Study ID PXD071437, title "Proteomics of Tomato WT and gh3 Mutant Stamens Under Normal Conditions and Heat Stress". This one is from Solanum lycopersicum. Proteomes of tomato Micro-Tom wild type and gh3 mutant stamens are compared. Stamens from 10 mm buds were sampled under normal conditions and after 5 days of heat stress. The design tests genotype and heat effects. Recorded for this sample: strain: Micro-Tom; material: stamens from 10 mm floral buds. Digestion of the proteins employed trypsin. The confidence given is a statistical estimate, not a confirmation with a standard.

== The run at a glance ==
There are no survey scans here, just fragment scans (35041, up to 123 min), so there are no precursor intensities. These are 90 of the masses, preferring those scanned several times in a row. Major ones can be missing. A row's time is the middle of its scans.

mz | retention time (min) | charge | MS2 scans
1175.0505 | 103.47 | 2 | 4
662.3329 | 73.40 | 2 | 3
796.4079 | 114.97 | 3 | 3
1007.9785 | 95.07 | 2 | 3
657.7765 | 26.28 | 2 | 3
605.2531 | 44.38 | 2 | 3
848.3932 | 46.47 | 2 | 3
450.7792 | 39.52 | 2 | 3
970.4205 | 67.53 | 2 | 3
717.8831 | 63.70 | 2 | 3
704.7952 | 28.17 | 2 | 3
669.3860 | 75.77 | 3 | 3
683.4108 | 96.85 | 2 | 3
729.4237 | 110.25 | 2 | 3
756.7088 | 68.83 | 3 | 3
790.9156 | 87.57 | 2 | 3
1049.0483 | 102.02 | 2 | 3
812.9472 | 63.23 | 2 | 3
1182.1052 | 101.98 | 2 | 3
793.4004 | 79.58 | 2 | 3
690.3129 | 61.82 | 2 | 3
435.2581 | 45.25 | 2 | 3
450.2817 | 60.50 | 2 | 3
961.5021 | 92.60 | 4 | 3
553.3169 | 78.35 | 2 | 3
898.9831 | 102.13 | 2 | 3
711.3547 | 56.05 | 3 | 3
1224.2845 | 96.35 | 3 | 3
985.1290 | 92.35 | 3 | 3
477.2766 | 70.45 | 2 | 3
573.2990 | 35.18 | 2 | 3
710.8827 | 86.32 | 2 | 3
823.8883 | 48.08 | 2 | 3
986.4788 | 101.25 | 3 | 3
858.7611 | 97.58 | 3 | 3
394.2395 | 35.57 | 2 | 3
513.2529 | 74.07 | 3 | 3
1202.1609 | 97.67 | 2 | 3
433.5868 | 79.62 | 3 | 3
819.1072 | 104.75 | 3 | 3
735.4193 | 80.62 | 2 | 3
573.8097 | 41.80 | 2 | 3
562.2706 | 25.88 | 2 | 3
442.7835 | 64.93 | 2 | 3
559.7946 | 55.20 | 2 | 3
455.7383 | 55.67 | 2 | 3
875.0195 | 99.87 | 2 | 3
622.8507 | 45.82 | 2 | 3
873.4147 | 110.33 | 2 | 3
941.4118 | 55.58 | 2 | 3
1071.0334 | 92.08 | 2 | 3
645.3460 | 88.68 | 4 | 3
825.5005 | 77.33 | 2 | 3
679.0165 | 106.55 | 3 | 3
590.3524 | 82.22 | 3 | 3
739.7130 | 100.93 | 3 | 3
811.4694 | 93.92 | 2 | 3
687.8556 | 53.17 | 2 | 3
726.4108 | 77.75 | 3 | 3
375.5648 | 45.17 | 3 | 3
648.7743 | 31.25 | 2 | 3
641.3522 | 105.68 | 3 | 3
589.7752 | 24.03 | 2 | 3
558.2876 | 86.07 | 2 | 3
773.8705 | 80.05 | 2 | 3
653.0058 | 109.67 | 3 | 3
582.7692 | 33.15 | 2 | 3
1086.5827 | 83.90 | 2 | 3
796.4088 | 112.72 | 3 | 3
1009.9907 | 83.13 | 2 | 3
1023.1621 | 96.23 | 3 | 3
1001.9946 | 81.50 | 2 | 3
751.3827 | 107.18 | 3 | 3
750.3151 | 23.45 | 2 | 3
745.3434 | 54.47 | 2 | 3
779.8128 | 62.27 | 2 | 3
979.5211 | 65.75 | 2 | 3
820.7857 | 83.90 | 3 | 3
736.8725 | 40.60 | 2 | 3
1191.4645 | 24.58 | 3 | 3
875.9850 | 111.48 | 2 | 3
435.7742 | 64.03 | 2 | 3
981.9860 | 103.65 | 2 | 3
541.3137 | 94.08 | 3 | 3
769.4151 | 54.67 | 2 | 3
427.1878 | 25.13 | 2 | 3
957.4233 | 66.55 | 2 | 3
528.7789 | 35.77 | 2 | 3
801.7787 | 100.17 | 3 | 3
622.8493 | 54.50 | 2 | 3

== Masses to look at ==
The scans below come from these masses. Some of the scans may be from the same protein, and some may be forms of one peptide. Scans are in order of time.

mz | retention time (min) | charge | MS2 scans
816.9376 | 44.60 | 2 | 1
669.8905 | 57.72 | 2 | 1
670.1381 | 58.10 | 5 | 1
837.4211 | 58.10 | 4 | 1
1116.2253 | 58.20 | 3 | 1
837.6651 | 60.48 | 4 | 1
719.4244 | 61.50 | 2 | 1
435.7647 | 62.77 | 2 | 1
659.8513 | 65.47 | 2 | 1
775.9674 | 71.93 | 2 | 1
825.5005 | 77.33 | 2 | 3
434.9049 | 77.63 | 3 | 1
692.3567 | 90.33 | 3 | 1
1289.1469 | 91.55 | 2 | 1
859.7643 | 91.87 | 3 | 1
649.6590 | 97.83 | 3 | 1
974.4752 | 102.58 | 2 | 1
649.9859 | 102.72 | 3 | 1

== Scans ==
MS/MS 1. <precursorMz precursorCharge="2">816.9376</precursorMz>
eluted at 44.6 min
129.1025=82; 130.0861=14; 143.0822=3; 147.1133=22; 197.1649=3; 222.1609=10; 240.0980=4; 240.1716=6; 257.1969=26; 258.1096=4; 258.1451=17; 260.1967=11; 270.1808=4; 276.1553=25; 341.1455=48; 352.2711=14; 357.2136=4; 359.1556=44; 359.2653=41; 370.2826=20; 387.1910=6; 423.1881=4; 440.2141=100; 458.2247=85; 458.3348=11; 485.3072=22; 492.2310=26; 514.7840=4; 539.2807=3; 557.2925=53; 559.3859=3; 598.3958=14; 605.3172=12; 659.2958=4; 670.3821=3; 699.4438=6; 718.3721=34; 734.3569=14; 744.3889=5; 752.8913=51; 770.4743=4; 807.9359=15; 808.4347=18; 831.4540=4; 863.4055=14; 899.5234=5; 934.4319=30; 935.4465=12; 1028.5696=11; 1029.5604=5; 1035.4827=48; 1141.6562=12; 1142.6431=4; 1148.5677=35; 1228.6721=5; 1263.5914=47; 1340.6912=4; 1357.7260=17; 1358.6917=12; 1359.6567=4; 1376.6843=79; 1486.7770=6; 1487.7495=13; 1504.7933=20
Sequences that fit:
#1 KKLDLTAEELSEEK: firm
Fragment ions: {"129.1025": "y1-H2O", "130.0861": "y1-NH3", "147.1133": "y1", "240.1716": "b2-NH3", "257.1969": "b2", "258.1451": "y2-H2O", "276.1553": "y2", "352.2711": "b3-H2O", "357.2136": "internal KLD", "370.2826": "b3", "387.1910": "y3-H2O", "485.3072": "b4", "492.2310": "y4", "514.7840": "b9 2+", "598.3958": "b5", "605.3172": "y5", "699.4438": "b6", "734.3569": "y6", "744.3889": "y13-NH3 2+", "752.8913": "y13 2+", "770.4743": "b7", "807.9359": "p-H2O 2+", "808.4347": "p-NH3 2+", "863.4055": "y7", "899.5234": "b8", "934.4319": "y8", "1028.5696": "b9", "1035.4827": "y9", "1141.6562": "b10", "1148.5677": "y10", "1228.6721": "b11", "1263.5914": "y11", "1340.6912": "b12-NH3", "1357.7260": "b12", "1358.6917": "y12-H2O", "1359.6567": "y12-NH3", "1376.6843": "y12", "1486.7770": "b13", "1487.7495": "y13-NH3", "1504.7933": "y13"}

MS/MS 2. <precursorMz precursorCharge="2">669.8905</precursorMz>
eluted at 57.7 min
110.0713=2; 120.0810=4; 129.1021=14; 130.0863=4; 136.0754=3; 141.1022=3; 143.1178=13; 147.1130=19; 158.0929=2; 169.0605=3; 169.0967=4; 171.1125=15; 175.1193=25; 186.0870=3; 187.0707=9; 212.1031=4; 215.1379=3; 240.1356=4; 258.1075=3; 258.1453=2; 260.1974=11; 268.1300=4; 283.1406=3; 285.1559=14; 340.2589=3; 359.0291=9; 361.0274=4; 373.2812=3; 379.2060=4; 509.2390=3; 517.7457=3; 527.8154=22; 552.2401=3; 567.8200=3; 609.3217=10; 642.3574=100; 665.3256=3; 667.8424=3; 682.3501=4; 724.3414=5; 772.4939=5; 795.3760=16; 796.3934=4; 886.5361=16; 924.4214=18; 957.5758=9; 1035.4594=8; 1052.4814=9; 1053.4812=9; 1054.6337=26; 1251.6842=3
Sequences that fit:
#1 VANPANTNALILK: firm
Fragment ions: {"129.1021": "y1-H2O", "130.0863": "y1-NH3", "143.1178": "a2", "147.1130": "y1", "171.1125": "b2", "260.1974": "y2", "268.1300": "b3-NH3", "283.1406": "internal ANP", "285.1559": "b3", "340.2589": "internal LIL", "373.2812": "y3", "527.8154": "y10 2+", "772.4939": "y7", "886.5361": "y8", "957.5758": "y9", "1054.6337": "y10"}

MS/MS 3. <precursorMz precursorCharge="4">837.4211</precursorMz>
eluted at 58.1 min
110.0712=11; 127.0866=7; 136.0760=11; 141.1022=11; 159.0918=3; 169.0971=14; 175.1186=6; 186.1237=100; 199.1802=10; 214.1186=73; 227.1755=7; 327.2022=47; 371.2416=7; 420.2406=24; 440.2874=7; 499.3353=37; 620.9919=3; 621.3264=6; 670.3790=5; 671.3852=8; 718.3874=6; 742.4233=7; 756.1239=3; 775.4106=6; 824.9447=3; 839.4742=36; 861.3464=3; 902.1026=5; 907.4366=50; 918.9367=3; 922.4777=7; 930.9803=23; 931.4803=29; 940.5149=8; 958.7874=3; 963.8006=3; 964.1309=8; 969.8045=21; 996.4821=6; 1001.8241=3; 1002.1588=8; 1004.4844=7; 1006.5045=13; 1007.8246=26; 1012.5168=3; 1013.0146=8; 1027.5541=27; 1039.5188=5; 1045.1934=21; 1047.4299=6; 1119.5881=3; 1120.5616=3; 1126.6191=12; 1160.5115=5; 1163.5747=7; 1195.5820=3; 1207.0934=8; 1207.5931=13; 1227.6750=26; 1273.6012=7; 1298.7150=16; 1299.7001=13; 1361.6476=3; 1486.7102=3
Sequences that fit:
#1 NVIIWGNHSSSQYPDVNHATVSTPAGDKPVR: firm
Fragment ions: {"110.0712": "imm. H", "136.0760": "imm. Y", "141.1022": "internal PA-CO", "159.0918": "imm. W", "169.0971": "internal PA", "175.1186": "y1", "186.1237": "y3 2+", "199.1802": "internal II-CO", "214.1186": "b2", "227.1755": "internal II", "327.2022": "b3", "371.2416": "y3", "420.2406": "y8 2+", "440.2874": "b4", "499.3353": "y4", "620.9919": "y18 3+", "621.3264": "y18 3+ 13C", "671.3852": "y6", "718.3874": "y14 2+", "742.4233": "y7", "775.4106": "y15 2+", "824.9447": "y16 2+", "839.4742": "y8", "922.4777": "y18-NH3 2+", "930.9803": "y18 2+", "931.4803": "y18 2+ 13C", "940.5149": "y9", "969.8045": "y27 3+", "1004.4844": "b9-NH3", "1012.5168": "y19 2+", "1027.5541": "y10", "1045.1934": "y29 3+", "1126.6191": "y11", "1163.5747": "y22 2+", "1195.5820": "b11", "1207.0934": "y23 2+", "1207.5931": "y23 2+ 13C", "1227.6750": "y12", "1298.7150": "y13", "1486.7102": "b13"}

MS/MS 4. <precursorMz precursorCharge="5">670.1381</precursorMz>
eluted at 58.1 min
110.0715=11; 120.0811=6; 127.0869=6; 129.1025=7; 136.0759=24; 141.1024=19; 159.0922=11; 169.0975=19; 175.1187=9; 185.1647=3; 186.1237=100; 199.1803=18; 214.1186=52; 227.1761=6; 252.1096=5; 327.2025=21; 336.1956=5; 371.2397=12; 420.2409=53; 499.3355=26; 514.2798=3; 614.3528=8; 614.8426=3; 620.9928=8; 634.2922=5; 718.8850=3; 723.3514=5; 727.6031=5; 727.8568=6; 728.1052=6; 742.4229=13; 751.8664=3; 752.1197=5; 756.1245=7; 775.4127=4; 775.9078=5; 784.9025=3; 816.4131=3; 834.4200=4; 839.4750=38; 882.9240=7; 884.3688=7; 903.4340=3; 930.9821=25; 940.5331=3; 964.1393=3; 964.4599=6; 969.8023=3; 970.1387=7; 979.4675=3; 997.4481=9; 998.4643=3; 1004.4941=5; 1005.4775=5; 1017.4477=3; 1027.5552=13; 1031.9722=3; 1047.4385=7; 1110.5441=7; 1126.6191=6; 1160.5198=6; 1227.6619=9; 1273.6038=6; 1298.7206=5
The same neutral mass as scan 3, at another charge and at about the same time. Shared peaks include scan 3's y10, y11, y12, y13, y15 2+, y18 2+, y18 3+ and y27 3+.
Sequences that fit:
#1 NVIIWGNHSSSQYPDVNHATVSTPAGDKPVR: firm
Fragment ions: {"110.0715": "imm. H", "136.0759": "imm. Y", "141.1024": "internal PA-CO", "159.0922": "imm. W", "169.0975": "internal PA", "175.1187": "y1", "186.1237": "y3 2+", "199.1803": "internal II-CO", "214.1186": "b2", "227.1761": "internal II", "252.1096": "internal NH", "327.2025": "b3", "336.1956": "y6 2+", "371.2397": "y3", "420.2409": "y8 2+", "499.3355": "y4", "514.2798": "y10 2+", "620.9928": "y18 3+", "634.2922": "internal PDVNHA", "742.4229": "y7", "775.4127": "y15 2+", "775.9078": "y15 2+ 13C", "839.4750": "y8", "930.9821": "y18 2+", "940.5331": "y9", "969.8023": "y27 3+", "970.1387": "y27 3+ 13C", "1004.4941": "b9-NH3", "1027.5552": "y10", "1126.6191": "y11", "1227.6619": "y12", "1298.7206": "y13"}

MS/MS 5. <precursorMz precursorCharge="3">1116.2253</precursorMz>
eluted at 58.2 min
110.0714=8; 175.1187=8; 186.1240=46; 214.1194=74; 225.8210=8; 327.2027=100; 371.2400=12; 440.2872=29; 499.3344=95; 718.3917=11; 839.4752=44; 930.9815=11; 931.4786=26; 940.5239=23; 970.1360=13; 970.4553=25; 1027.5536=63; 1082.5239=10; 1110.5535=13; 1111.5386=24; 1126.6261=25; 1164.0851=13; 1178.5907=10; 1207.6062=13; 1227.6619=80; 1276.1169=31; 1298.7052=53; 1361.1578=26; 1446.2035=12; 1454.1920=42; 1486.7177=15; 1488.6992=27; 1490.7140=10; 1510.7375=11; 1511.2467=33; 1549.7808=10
Same neutral mass as scan 4, in a different charge state and at about the same time. Recurring here: scan 4's y4, y8, y9, y10, y11, y12, y13 and y18 2+.
Sequences that fit:
#1 NVIIWGNHSSSQYPDVNHATVSTPAGDKPVR: firm
Fragment ions: {"110.0714": "imm. H", "175.1187": "y1", "186.1240": "y3 2+", "214.1194": "b2", "327.2027": "b3", "371.2400": "y3", "440.2872": "b4", "499.3344": "y4", "718.3917": "y14 2+", "839.4752": "y8", "930.9815": "y18 2+", "940.5239": "y9", "1027.5536": "y10", "1110.5535": "p-NH3 3+", "1111.5386": "y21-NH3 2+", "1126.6261": "y11", "1227.6619": "y12", "1298.7052": "y13", "1361.1578": "y26 2+", "1454.1920": "y27 2+", "1486.7177": "b13", "1488.6992": "b28 2+", "1510.7375": "y28 2+", "1511.2467": "y28 2+ 13C"}

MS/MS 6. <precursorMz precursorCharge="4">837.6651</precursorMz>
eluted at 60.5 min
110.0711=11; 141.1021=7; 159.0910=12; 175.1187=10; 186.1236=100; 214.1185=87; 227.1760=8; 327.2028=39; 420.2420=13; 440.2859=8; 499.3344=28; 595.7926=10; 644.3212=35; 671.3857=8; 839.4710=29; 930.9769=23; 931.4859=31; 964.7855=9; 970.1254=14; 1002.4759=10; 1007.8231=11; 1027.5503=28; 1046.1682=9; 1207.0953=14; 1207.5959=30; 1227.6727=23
Against scan 3, the neutral mass is about 0.98 Da heavier. The peaks in common include that scan's y4, y6, y8, y8 2+, y10, y12, y18 2+ and y23 2+. Moved by the same mass, divided by the ion's charge: scan 3's y27 3+ to 970.1254.
Sequences that fit:
#1 NVIIWGN[+0.9840]HSSSQYPDVNHATVSTPAGDKPVR: tentative
#2 NVIIWGNHSSSQYPDVN[+0.9840]HATVSTPAGDKPVR: speculative
#3 NVIIWGNHSSSQYPDVNHATVSTPAGDKPVR with an M+1 precursor: speculative
Fragment ions, assuming the first: {"110.0711": "imm. H", "159.0910": "imm. W", "175.1187": "y1", "186.1236": "y3 2+", "214.1185": "b2", "227.1760": "internal II", "327.2028": "b3", "420.2420": "y8 2+", "440.2859": "b4", "499.3344": "y4", "671.3857": "y6", "839.4710": "y8", "930.9769": "y18 2+", "931.4859": "y18 2+ 13C", "970.1254": "y27 3+", "1007.8231": "y28 3+", "1027.5503": "y10", "1207.0953": "y23 2+", "1207.5959": "y23 2+ 13C", "1227.6727": "y12"}

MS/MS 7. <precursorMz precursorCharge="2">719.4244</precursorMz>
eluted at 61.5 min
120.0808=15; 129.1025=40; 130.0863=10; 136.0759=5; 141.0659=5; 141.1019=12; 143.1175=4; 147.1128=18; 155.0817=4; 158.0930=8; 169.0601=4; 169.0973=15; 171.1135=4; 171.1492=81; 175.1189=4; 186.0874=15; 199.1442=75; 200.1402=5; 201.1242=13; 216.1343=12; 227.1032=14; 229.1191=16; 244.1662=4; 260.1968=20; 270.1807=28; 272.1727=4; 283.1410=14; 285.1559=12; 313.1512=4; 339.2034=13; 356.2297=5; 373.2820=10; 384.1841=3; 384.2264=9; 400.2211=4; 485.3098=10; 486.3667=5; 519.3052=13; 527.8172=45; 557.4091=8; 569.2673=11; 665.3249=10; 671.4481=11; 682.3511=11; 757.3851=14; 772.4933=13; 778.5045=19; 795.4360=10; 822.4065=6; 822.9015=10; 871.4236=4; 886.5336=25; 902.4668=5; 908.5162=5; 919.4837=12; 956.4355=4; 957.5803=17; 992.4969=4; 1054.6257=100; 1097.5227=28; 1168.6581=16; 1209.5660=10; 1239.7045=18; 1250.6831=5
Against scan 2, the neutral mass is about 99.07 Da heavier. The peaks in common include that scan's y1, y2, y3, y7, y8, y9, y10 and y10 2+. Moved by the same mass: that scan's b2 to 270.1807 (b3 here), b3 to 384.2264 (b4 here).
Sequences that fit:
#1 VVANPANTNALILK: firm
Fragment ions: {"129.1025": "y1-H2O", "130.0863": "y1-NH3", "141.1019": "internal PA-CO", "143.1175": "internal VA-CO", "147.1128": "y1", "158.0930": "internal AN-CO", "169.0973": "internal PA", "171.1135": "internal VA", "171.1492": "a2", "186.0874": "internal AN", "199.1442": "b2", "260.1968": "y2", "270.1807": "b3", "283.1410": "internal ANP", "285.1559": "internal VAN", "356.2297": "a4", "373.2820": "y3", "384.2264": "b4", "400.2211": "internal TNAL", "486.3667": "y4", "519.3052": "y10-NH3 2+", "527.8172": "y10 2+", "557.4091": "y5", "569.2673": "internal PANTNA", "671.4481": "y6", "772.4933": "y7", "886.5336": "y8", "957.5803": "y9", "1054.6257": "y10", "1168.6581": "y11", "1239.7045": "y12"}

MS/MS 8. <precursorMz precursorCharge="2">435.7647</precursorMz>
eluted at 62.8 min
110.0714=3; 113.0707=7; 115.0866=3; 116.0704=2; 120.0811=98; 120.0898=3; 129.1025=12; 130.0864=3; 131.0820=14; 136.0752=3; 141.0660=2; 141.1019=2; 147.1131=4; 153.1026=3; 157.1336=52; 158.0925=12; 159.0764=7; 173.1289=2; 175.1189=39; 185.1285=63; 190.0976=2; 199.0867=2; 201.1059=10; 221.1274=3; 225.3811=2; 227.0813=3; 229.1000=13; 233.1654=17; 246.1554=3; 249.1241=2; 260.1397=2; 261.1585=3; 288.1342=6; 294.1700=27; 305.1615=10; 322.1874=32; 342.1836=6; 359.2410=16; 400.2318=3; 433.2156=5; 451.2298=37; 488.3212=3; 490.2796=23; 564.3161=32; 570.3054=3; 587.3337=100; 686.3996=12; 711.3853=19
Sequences that fit:
#1 ALVPMIAR: firm
Fragment ions: {"157.1336": "a2", "158.0925": "y1-NH3", "175.1189": "y1", "185.1285": "b2", "201.1059": "internal PM-CO", "229.1000": "internal PM", "246.1554": "y2", "294.1700": "y5 2+", "342.1836": "internal PMI", "359.2410": "y3", "490.2796": "y4", "570.3054": "y5-NH3", "587.3337": "y5", "686.3996": "y6"}

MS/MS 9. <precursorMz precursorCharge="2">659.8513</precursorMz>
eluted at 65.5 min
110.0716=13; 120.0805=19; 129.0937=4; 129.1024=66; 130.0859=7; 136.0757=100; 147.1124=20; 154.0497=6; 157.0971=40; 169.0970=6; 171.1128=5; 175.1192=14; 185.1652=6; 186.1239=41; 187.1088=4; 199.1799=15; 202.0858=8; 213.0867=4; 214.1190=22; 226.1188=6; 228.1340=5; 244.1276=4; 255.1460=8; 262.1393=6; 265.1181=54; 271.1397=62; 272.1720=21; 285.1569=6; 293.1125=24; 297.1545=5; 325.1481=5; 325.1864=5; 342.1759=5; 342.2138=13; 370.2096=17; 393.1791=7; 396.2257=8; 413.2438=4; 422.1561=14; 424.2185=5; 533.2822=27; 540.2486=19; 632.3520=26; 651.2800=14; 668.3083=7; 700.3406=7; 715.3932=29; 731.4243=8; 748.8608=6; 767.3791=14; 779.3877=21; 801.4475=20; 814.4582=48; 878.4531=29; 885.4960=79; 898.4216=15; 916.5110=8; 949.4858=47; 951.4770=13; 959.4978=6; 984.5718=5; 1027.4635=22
Sequences that fit:
#1 GVNVAVM[+15.9949]VGGFPR: firm
Fragment ions: {"120.0805": "imm. F", "129.1024": "a2", "157.0971": "b2", "175.1192": "y1", "214.1190": "internal VGG", "255.1460": "y2-NH3", "271.1397": "b3", "272.1720": "y2", "285.1569": "internal NVA", "342.2138": "a4", "370.2096": "b4", "424.2185": "b5-NH3", "533.2822": "y5", "632.3520": "y6", "715.3932": "y7-CH4SO", "779.3877": "y7", "814.4582": "y8-CH4SO", "878.4531": "y8", "885.4960": "y9-CH4SO", "949.4858": "y9"}
Apparently also in the isolation window: YEEMVQFMDK, charge 2, m/z 660.28; its peaks: y1 147.1124, y2 262.1393, b2 293.1125, y3 393.1791, b3 422.1561, y4 540.2486, y5 668.3083, y6 767.3791, y7 898.4216, y8 1027.4635

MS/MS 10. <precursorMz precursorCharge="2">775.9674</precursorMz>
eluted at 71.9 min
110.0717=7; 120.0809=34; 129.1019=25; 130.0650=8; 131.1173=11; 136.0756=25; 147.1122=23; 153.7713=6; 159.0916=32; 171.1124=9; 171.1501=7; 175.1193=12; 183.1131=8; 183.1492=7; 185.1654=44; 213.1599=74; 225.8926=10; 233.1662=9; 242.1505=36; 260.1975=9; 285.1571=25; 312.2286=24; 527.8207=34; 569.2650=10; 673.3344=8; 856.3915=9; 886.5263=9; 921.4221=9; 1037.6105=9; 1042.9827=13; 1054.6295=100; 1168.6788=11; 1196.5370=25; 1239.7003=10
Against scan 7, the neutral mass is about 113.09 Da heavier. The peaks in common include that scan's y1, y2, y8, y10, y10 2+, y11 and y12. Moved by the same mass: that scan's b2 to 312.2286 (b3 here).
Sequences that fit:
#1 LVVANPANTNALILK: firm
Fragment ions: {"129.1019": "y1-H2O", "147.1122": "y1", "171.1124": "internal VA", "185.1654": "a2", "213.1599": "b2", "260.1975": "y2", "285.1571": "internal VAN", "312.2286": "b3", "527.8207": "y10 2+", "569.2650": "internal PANTNA", "886.5263": "y8", "1037.6105": "y10-NH3", "1054.6295": "y10", "1168.6788": "y11", "1239.7003": "y12"}

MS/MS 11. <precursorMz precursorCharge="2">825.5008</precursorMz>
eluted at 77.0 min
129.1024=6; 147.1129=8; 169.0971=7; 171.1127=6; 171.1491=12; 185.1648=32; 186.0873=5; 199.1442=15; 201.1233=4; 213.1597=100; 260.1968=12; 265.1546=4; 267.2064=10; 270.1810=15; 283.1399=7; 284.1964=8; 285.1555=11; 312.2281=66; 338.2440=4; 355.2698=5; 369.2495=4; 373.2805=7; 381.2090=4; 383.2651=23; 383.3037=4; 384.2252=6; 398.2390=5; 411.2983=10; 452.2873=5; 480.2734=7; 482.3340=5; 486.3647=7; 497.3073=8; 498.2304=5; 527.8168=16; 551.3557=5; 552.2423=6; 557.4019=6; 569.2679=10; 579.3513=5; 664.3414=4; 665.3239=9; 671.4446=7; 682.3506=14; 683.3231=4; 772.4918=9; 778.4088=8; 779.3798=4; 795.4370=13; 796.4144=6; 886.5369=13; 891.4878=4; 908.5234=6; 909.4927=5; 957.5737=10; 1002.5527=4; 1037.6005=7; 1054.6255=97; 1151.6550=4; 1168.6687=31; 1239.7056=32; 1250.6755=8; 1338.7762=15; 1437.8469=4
Compared with scan 10, the neutral mass is about 99.07 Da heavier. The peaks in common include scan 10's y1, y2, y8, y10, y10 2+, y11 and y12. Moved by the same mass: that scan's b2 to 312.2281 (b3 here), b3 to 411.2983 (b4 here).
Sequences that fit:
#1 VLVVANPANTNALILK: firm
Fragment ions: {"129.1024": "y1-H2O", "147.1129": "y1", "169.0971": "internal PA", "171.1127": "internal VA", "171.1491": "internal VV-CO", "185.1648": "a2", "186.0873": "internal AN", "199.1442": "internal VV", "213.1597": "b2", "260.1968": "y2", "270.1810": "internal VVA", "283.1399": "internal ANP", "285.1555": "internal VAN", "312.2281": "b3", "355.2698": "y3-H2O", "373.2805": "y3", "383.2651": "internal LVVA", "383.3037": "a4", "384.2252": "internal VVAN", "411.2983": "b4", "482.3340": "b5", "486.3647": "y4", "498.2304": "internal PANTN", "527.8168": "y10 2+", "557.4019": "y5", "569.2679": "internal PANTNA", "579.3513": "b6-NH3", "671.4446": "y6", "772.4918": "y7", "886.5369": "y8", "957.5737": "y9", "1037.6005": "y10-NH3", "1054.6255": "y10", "1168.6687": "y11", "1239.7056": "y12", "1338.7762": "y13", "1437.8469": "y14"}

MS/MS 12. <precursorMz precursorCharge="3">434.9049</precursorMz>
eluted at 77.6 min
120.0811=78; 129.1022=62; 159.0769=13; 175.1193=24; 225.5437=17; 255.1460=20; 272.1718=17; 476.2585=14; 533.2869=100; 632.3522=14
Compared with scan 9, the neutral mass is about 16.00 Da lighter. The peaks in common include that scan's y1, y2, y5 and y6.
Sequences that fit:
#1 GVNVAVMVGGFPR: good
Fragment ions: {"120.0811": "imm. F", "129.1022": "a2", "175.1193": "y1", "255.1460": "y2-NH3", "272.1718": "y2", "476.2585": "y4", "533.2869": "y5", "632.3522": "y6"}

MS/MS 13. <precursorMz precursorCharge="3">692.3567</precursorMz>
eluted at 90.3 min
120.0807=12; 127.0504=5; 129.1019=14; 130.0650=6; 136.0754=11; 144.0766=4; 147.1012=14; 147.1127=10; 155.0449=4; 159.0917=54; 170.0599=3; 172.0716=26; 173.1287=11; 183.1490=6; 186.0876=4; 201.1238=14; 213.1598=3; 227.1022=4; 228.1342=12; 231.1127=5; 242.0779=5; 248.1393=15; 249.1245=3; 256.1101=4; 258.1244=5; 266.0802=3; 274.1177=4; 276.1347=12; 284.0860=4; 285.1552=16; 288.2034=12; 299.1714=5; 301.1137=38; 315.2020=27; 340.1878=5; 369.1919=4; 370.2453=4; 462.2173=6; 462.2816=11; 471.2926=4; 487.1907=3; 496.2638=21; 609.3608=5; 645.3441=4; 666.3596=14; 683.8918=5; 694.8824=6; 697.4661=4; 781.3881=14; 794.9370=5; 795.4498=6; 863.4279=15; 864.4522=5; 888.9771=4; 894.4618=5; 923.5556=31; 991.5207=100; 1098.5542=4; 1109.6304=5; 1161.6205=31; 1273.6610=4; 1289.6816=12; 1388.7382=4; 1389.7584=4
Sequences that fit:
#1 NGEWSIVQGLPIDEFSRK: firm
Fragment ions: {"120.0807": "imm. F", "129.1019": "y1-H2O", "144.0766": "a2", "147.1127": "y1", "155.0449": "b2-NH3", "159.0917": "imm. W", "172.0716": "b2", "173.1287": "internal SI-CO", "186.0876": "internal QG", "201.1238": "internal SI", "213.1598": "internal IV", "228.1342": "internal VQ", "256.1101": "internal WS-H2O", "274.1177": "internal WS", "284.0860": "b3-NH3", "285.1552": "internal VQG", "299.1714": "internal QGL", "301.1137": "b3", "487.1907": "b4", "496.2638": "y8 2+", "645.3441": "y11 2+", "666.3596": "y5", "694.8824": "y12 2+", "781.3881": "y6", "794.9370": "y14 2+", "894.4618": "y7", "991.5207": "y8", "1161.6205": "y10", "1289.6816": "y11", "1388.7382": "y12"}
Apparently also in the isolation window: QFWPELIGVPAK, charge 2, m/z 692.89; its peaks: b2 276.1347, y3 315.2020, y5 471.2926, y9 923.5556, y10 1109.6304

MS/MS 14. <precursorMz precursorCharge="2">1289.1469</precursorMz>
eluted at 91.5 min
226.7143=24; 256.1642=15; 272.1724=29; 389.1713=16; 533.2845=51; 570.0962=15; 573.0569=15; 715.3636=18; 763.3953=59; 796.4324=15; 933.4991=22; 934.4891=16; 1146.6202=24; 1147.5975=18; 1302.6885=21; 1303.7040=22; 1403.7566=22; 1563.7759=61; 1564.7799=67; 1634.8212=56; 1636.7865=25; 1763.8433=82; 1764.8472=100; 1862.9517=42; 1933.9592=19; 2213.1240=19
Sequences that fit:
#1 GVVATTDAVEAC[+57.0215]TGVNVAVMVGGFPR: firm
Fragment ions: {"256.1642": "b3", "272.1724": "y2", "533.2845": "y5", "715.3636": "b8", "763.3953": "y7", "796.4324": "b9-H2O", "933.4991": "y9", "1146.6202": "y11", "1302.6885": "y13", "1403.7566": "y14", "1563.7759": "y15", "1564.7799": "y15 13C", "1634.8212": "y16", "1763.8433": "y17", "1764.8472": "y17 13C", "1862.9517": "y18", "1933.9592": "y19"}

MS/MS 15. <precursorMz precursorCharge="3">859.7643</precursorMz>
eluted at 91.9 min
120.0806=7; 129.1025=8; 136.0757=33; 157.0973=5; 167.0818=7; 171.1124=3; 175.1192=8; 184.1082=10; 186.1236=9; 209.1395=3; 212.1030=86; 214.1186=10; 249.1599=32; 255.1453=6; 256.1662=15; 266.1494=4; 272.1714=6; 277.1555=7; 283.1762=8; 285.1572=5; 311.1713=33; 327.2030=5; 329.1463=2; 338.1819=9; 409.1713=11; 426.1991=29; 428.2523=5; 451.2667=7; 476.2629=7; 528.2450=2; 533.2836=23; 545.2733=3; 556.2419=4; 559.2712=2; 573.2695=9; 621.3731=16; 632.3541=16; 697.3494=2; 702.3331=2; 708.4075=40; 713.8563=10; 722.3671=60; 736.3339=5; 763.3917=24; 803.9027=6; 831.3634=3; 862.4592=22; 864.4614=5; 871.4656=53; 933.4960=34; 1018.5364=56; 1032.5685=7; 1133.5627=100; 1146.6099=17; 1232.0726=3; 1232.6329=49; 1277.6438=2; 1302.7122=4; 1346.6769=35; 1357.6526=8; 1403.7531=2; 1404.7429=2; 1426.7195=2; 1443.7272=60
Same neutral mass as scan 14, at another charge and at about the same time. The peaks in common include that scan's b3, y2, y5, y7, y9, y11, y13 and y14.
Sequences that fit:
#1 GVVATTDAVEAC[+57.0215]TGVNVAVMVGGFPR: firm
Fragment ions: {"120.0806": "imm. F", "129.1025": "a2", "157.0973": "b2", "175.1192": "y1", "214.1186": "internal VGG", "255.1453": "y2-NH3", "256.1662": "b3", "272.1714": "y2", "285.1572": "internal NVA", "327.2030": "b4", "428.2523": "b5", "476.2629": "y4", "533.2836": "y5", "632.3541": "y6", "697.3494": "b8-H2O", "763.3917": "y7", "862.4592": "y8", "933.4960": "y9", "1032.5685": "y10", "1146.6099": "y11", "1302.7122": "y13", "1403.7531": "y14"}

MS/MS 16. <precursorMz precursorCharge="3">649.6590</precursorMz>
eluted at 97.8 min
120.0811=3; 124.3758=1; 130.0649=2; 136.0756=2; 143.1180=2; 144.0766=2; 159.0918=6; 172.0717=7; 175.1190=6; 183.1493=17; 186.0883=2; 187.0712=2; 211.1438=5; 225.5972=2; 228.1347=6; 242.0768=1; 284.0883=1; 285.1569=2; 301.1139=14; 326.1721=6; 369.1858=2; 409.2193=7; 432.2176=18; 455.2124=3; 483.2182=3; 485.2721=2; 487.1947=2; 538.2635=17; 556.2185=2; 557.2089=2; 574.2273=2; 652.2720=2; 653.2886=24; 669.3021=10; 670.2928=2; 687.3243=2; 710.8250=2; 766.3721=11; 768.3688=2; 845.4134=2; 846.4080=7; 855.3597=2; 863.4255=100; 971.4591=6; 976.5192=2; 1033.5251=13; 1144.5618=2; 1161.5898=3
Compared with scan 13, the neutral mass is about 128.09 Da lighter. Shared peaks include scan 13's b2, b3 and b4. Shifted by that mass, divided by the ion's charge: that scan's y5 to 538.2635 (y4 here), y6 to 653.2886 (y5 here), y7 to 766.3721 (y6 here), y8 to 863.4255 (y7 here), y8 2+ to 432.2176 (y7 2+ here).
Sequences that fit:
#1 NGEWSIVQGLPIDEFSR: firm
Fragment ions: {"120.0811": "imm. F", "144.0766": "a2", "159.0918": "imm. W", "172.0717": "b2", "175.1190": "y1", "183.1493": "internal LP-CO", "186.0883": "internal QG", "187.0712": "internal GE", "211.1438": "internal LP", "228.1347": "internal VQ", "284.0883": "b3-NH3", "285.1569": "internal VQG", "301.1139": "b3", "326.1721": "internal PID", "409.2193": "y3", "432.2176": "y7 2+", "455.2124": "internal PIDE", "487.1947": "b4", "538.2635": "y4", "556.2185": "b5-H2O", "574.2273": "b5", "653.2886": "y5", "669.3021": "b6-H2O", "766.3721": "y6", "768.3688": "b7-H2O", "845.4134": "y7-H2O", "846.4080": "y7-NH3", "863.4255": "y7", "971.4591": "b9", "976.5192": "y8", "1033.5251": "y9", "1144.5618": "y10-NH3", "1161.5898": "y10"}

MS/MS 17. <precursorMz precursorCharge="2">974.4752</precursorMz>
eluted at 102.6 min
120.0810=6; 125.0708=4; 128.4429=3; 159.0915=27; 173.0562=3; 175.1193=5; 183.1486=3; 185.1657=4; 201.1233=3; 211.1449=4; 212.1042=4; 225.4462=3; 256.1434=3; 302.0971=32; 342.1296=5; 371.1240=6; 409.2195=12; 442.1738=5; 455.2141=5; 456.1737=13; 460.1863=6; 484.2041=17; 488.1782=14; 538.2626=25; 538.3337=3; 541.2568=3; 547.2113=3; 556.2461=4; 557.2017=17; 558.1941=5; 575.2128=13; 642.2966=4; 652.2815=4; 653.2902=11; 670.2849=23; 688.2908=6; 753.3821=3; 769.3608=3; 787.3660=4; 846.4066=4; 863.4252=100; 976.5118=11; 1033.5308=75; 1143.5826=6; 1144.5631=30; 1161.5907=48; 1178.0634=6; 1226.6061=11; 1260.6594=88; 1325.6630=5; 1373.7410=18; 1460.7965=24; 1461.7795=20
Against scan 16, the neutral mass is about 0.98 Da heavier. Recurring here: that scan's y1, y3, y4, y5, y7, y8, y9 and y10. Shifted by that mass: that scan's b2 to 173.0562, b3 to 302.0971, b4 to 488.1782, b5 to 575.2128.
Sequences that fit:
#1 N[+0.9840]GEWSIVQGLPIDEFSR: firm
Fragment ions: {"120.0810": "imm. F", "159.0915": "imm. W", "173.0562": "b2", "175.1193": "y1", "183.1486": "internal LP-CO", "201.1233": "internal SI", "211.1449": "internal LP", "302.0971": "b3", "409.2195": "y3", "455.2141": "internal PIDE", "460.1863": "a4", "488.1782": "b4", "538.2626": "y4", "547.2113": "a5", "557.2017": "b5-H2O", "575.2128": "b5", "653.2902": "y5", "670.2849": "b6-H2O", "688.2908": "b6", "769.3608": "b7-H2O", "787.3660": "b7", "846.4066": "y7-NH3", "863.4252": "y7", "976.5118": "y8", "1033.5308": "y9", "1143.5826": "y10-H2O", "1144.5631": "y10-NH3", "1161.5907": "y10", "1260.6594": "y11", "1373.7410": "y12"}

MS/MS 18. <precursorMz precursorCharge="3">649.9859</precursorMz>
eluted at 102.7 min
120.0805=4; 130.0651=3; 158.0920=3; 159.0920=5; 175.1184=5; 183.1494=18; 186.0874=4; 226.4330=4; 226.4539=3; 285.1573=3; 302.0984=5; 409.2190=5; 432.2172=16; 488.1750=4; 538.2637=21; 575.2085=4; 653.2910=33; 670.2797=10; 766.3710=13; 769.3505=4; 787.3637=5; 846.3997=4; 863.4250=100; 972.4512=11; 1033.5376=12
Same neutral mass as scan 17, in a different charge state and at about the same time. Shared peaks include that scan's b5, b7, y1, y3, y4, y5, y7 and y9.
Sequences that fit:
#1 N[+0.9840]GEWSIVQGLPIDEFSR: firm
Fragment ions: {"120.0805": "imm. F", "158.0920": "y1-NH3", "159.0920": "imm. W", "175.1184": "y1", "186.0874": "internal QG", "285.1573": "internal VQG", "302.0984": "b3", "409.2190": "y3", "432.2172": "y7 2+", "488.1750": "b4", "538.2637": "y4", "575.2085": "b5", "653.2910": "y5", "670.2797": "b6-H2O", "766.3710": "y6", "769.3505": "b7-H2O", "787.3637": "b7", "846.3997": "y7-NH3", "863.4250": "y7", "972.4512": "b9", "1033.5376": "y9"}

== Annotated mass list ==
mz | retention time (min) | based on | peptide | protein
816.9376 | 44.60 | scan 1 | KKLDLTAEELSEEK | Malate dehydrogenase (A0A3Q7I7B3)
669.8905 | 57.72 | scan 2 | VANPANTNALILK | Malate dehydrogenase (A0A3Q7I7B3)
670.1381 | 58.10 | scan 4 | NVIIWGNHSSSQYPDVNHATVSTPAGDKPVR | Malate dehydrogenase (A0A3Q7I7B3)
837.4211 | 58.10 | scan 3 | NVIIWGNHSSSQYPDVNHATVSTPAGDKPVR | Malate dehydrogenase (A0A3Q7I7B3)
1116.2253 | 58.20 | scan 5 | NVIIWGNHSSSQYPDVNHATVSTPAGDKPVR | Malate dehydrogenase (A0A3Q7I7B3)
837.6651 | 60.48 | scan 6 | NVIIWGN[+0.9840]HSSSQYPDVNHATVSTPAGDKPVR (uncertain) | Malate dehydrogenase (A0A3Q7I7B3), if the peptide is right
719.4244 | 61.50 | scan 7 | VVANPANTNALILK | Malate dehydrogenase (A0A3Q7I7B3)
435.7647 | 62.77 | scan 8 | ALVPMIAR | Malate dehydrogenase (A0A3Q7I7B3)
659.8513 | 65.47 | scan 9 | GVNVAVM[+15.9949]VGGFPR | Malate dehydrogenase (A0A3Q7I7B3)
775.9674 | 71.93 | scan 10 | LVVANPANTNALILK | Malate dehydrogenase (A0A3Q7I7B3)
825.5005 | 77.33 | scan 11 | VLVVANPANTNALILK | Malate dehydrogenase (A0A3Q7I7B3)
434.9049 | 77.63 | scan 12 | GVNVAVMVGGFPR | Malate dehydrogenase (A0A3Q7I7B3)
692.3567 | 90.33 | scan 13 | NGEWSIVQGLPIDEFSRK | Malate dehydrogenase (A0A3Q7I7B3)
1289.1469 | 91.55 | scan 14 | GVVATTDAVEAC[+57.0215]TGVNVAVMVGGFPR | Malate dehydrogenase (A0A3Q7I7B3)
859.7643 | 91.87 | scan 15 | GVVATTDAVEAC[+57.0215]TGVNVAVMVGGFPR | Malate dehydrogenase (A0A3Q7I7B3)
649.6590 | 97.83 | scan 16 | NGEWSIVQGLPIDEFSR | Malate dehydrogenase (A0A3Q7I7B3)
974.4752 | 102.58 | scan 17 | N[+0.9840]GEWSIVQGLPIDEFSR | Malate dehydrogenase (A0A3Q7I7B3)
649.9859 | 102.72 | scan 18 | N[+0.9840]GEWSIVQGLPIDEFSR | Malate dehydrogenase (A0A3Q7I7B3)

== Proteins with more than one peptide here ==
- Scans 1, 2, 3, 4, 5, 7, 8, 9, 10, 11, 12, 13, 14, 15, 16, 17 and 18: 11 peptides of Malate dehydrogenase (A0A3Q7I7B3). These scans cover residues 20-27, 68-93, 127-142, 181-211 and 301-331 of its 339 residues. Scan 6 may belong here too.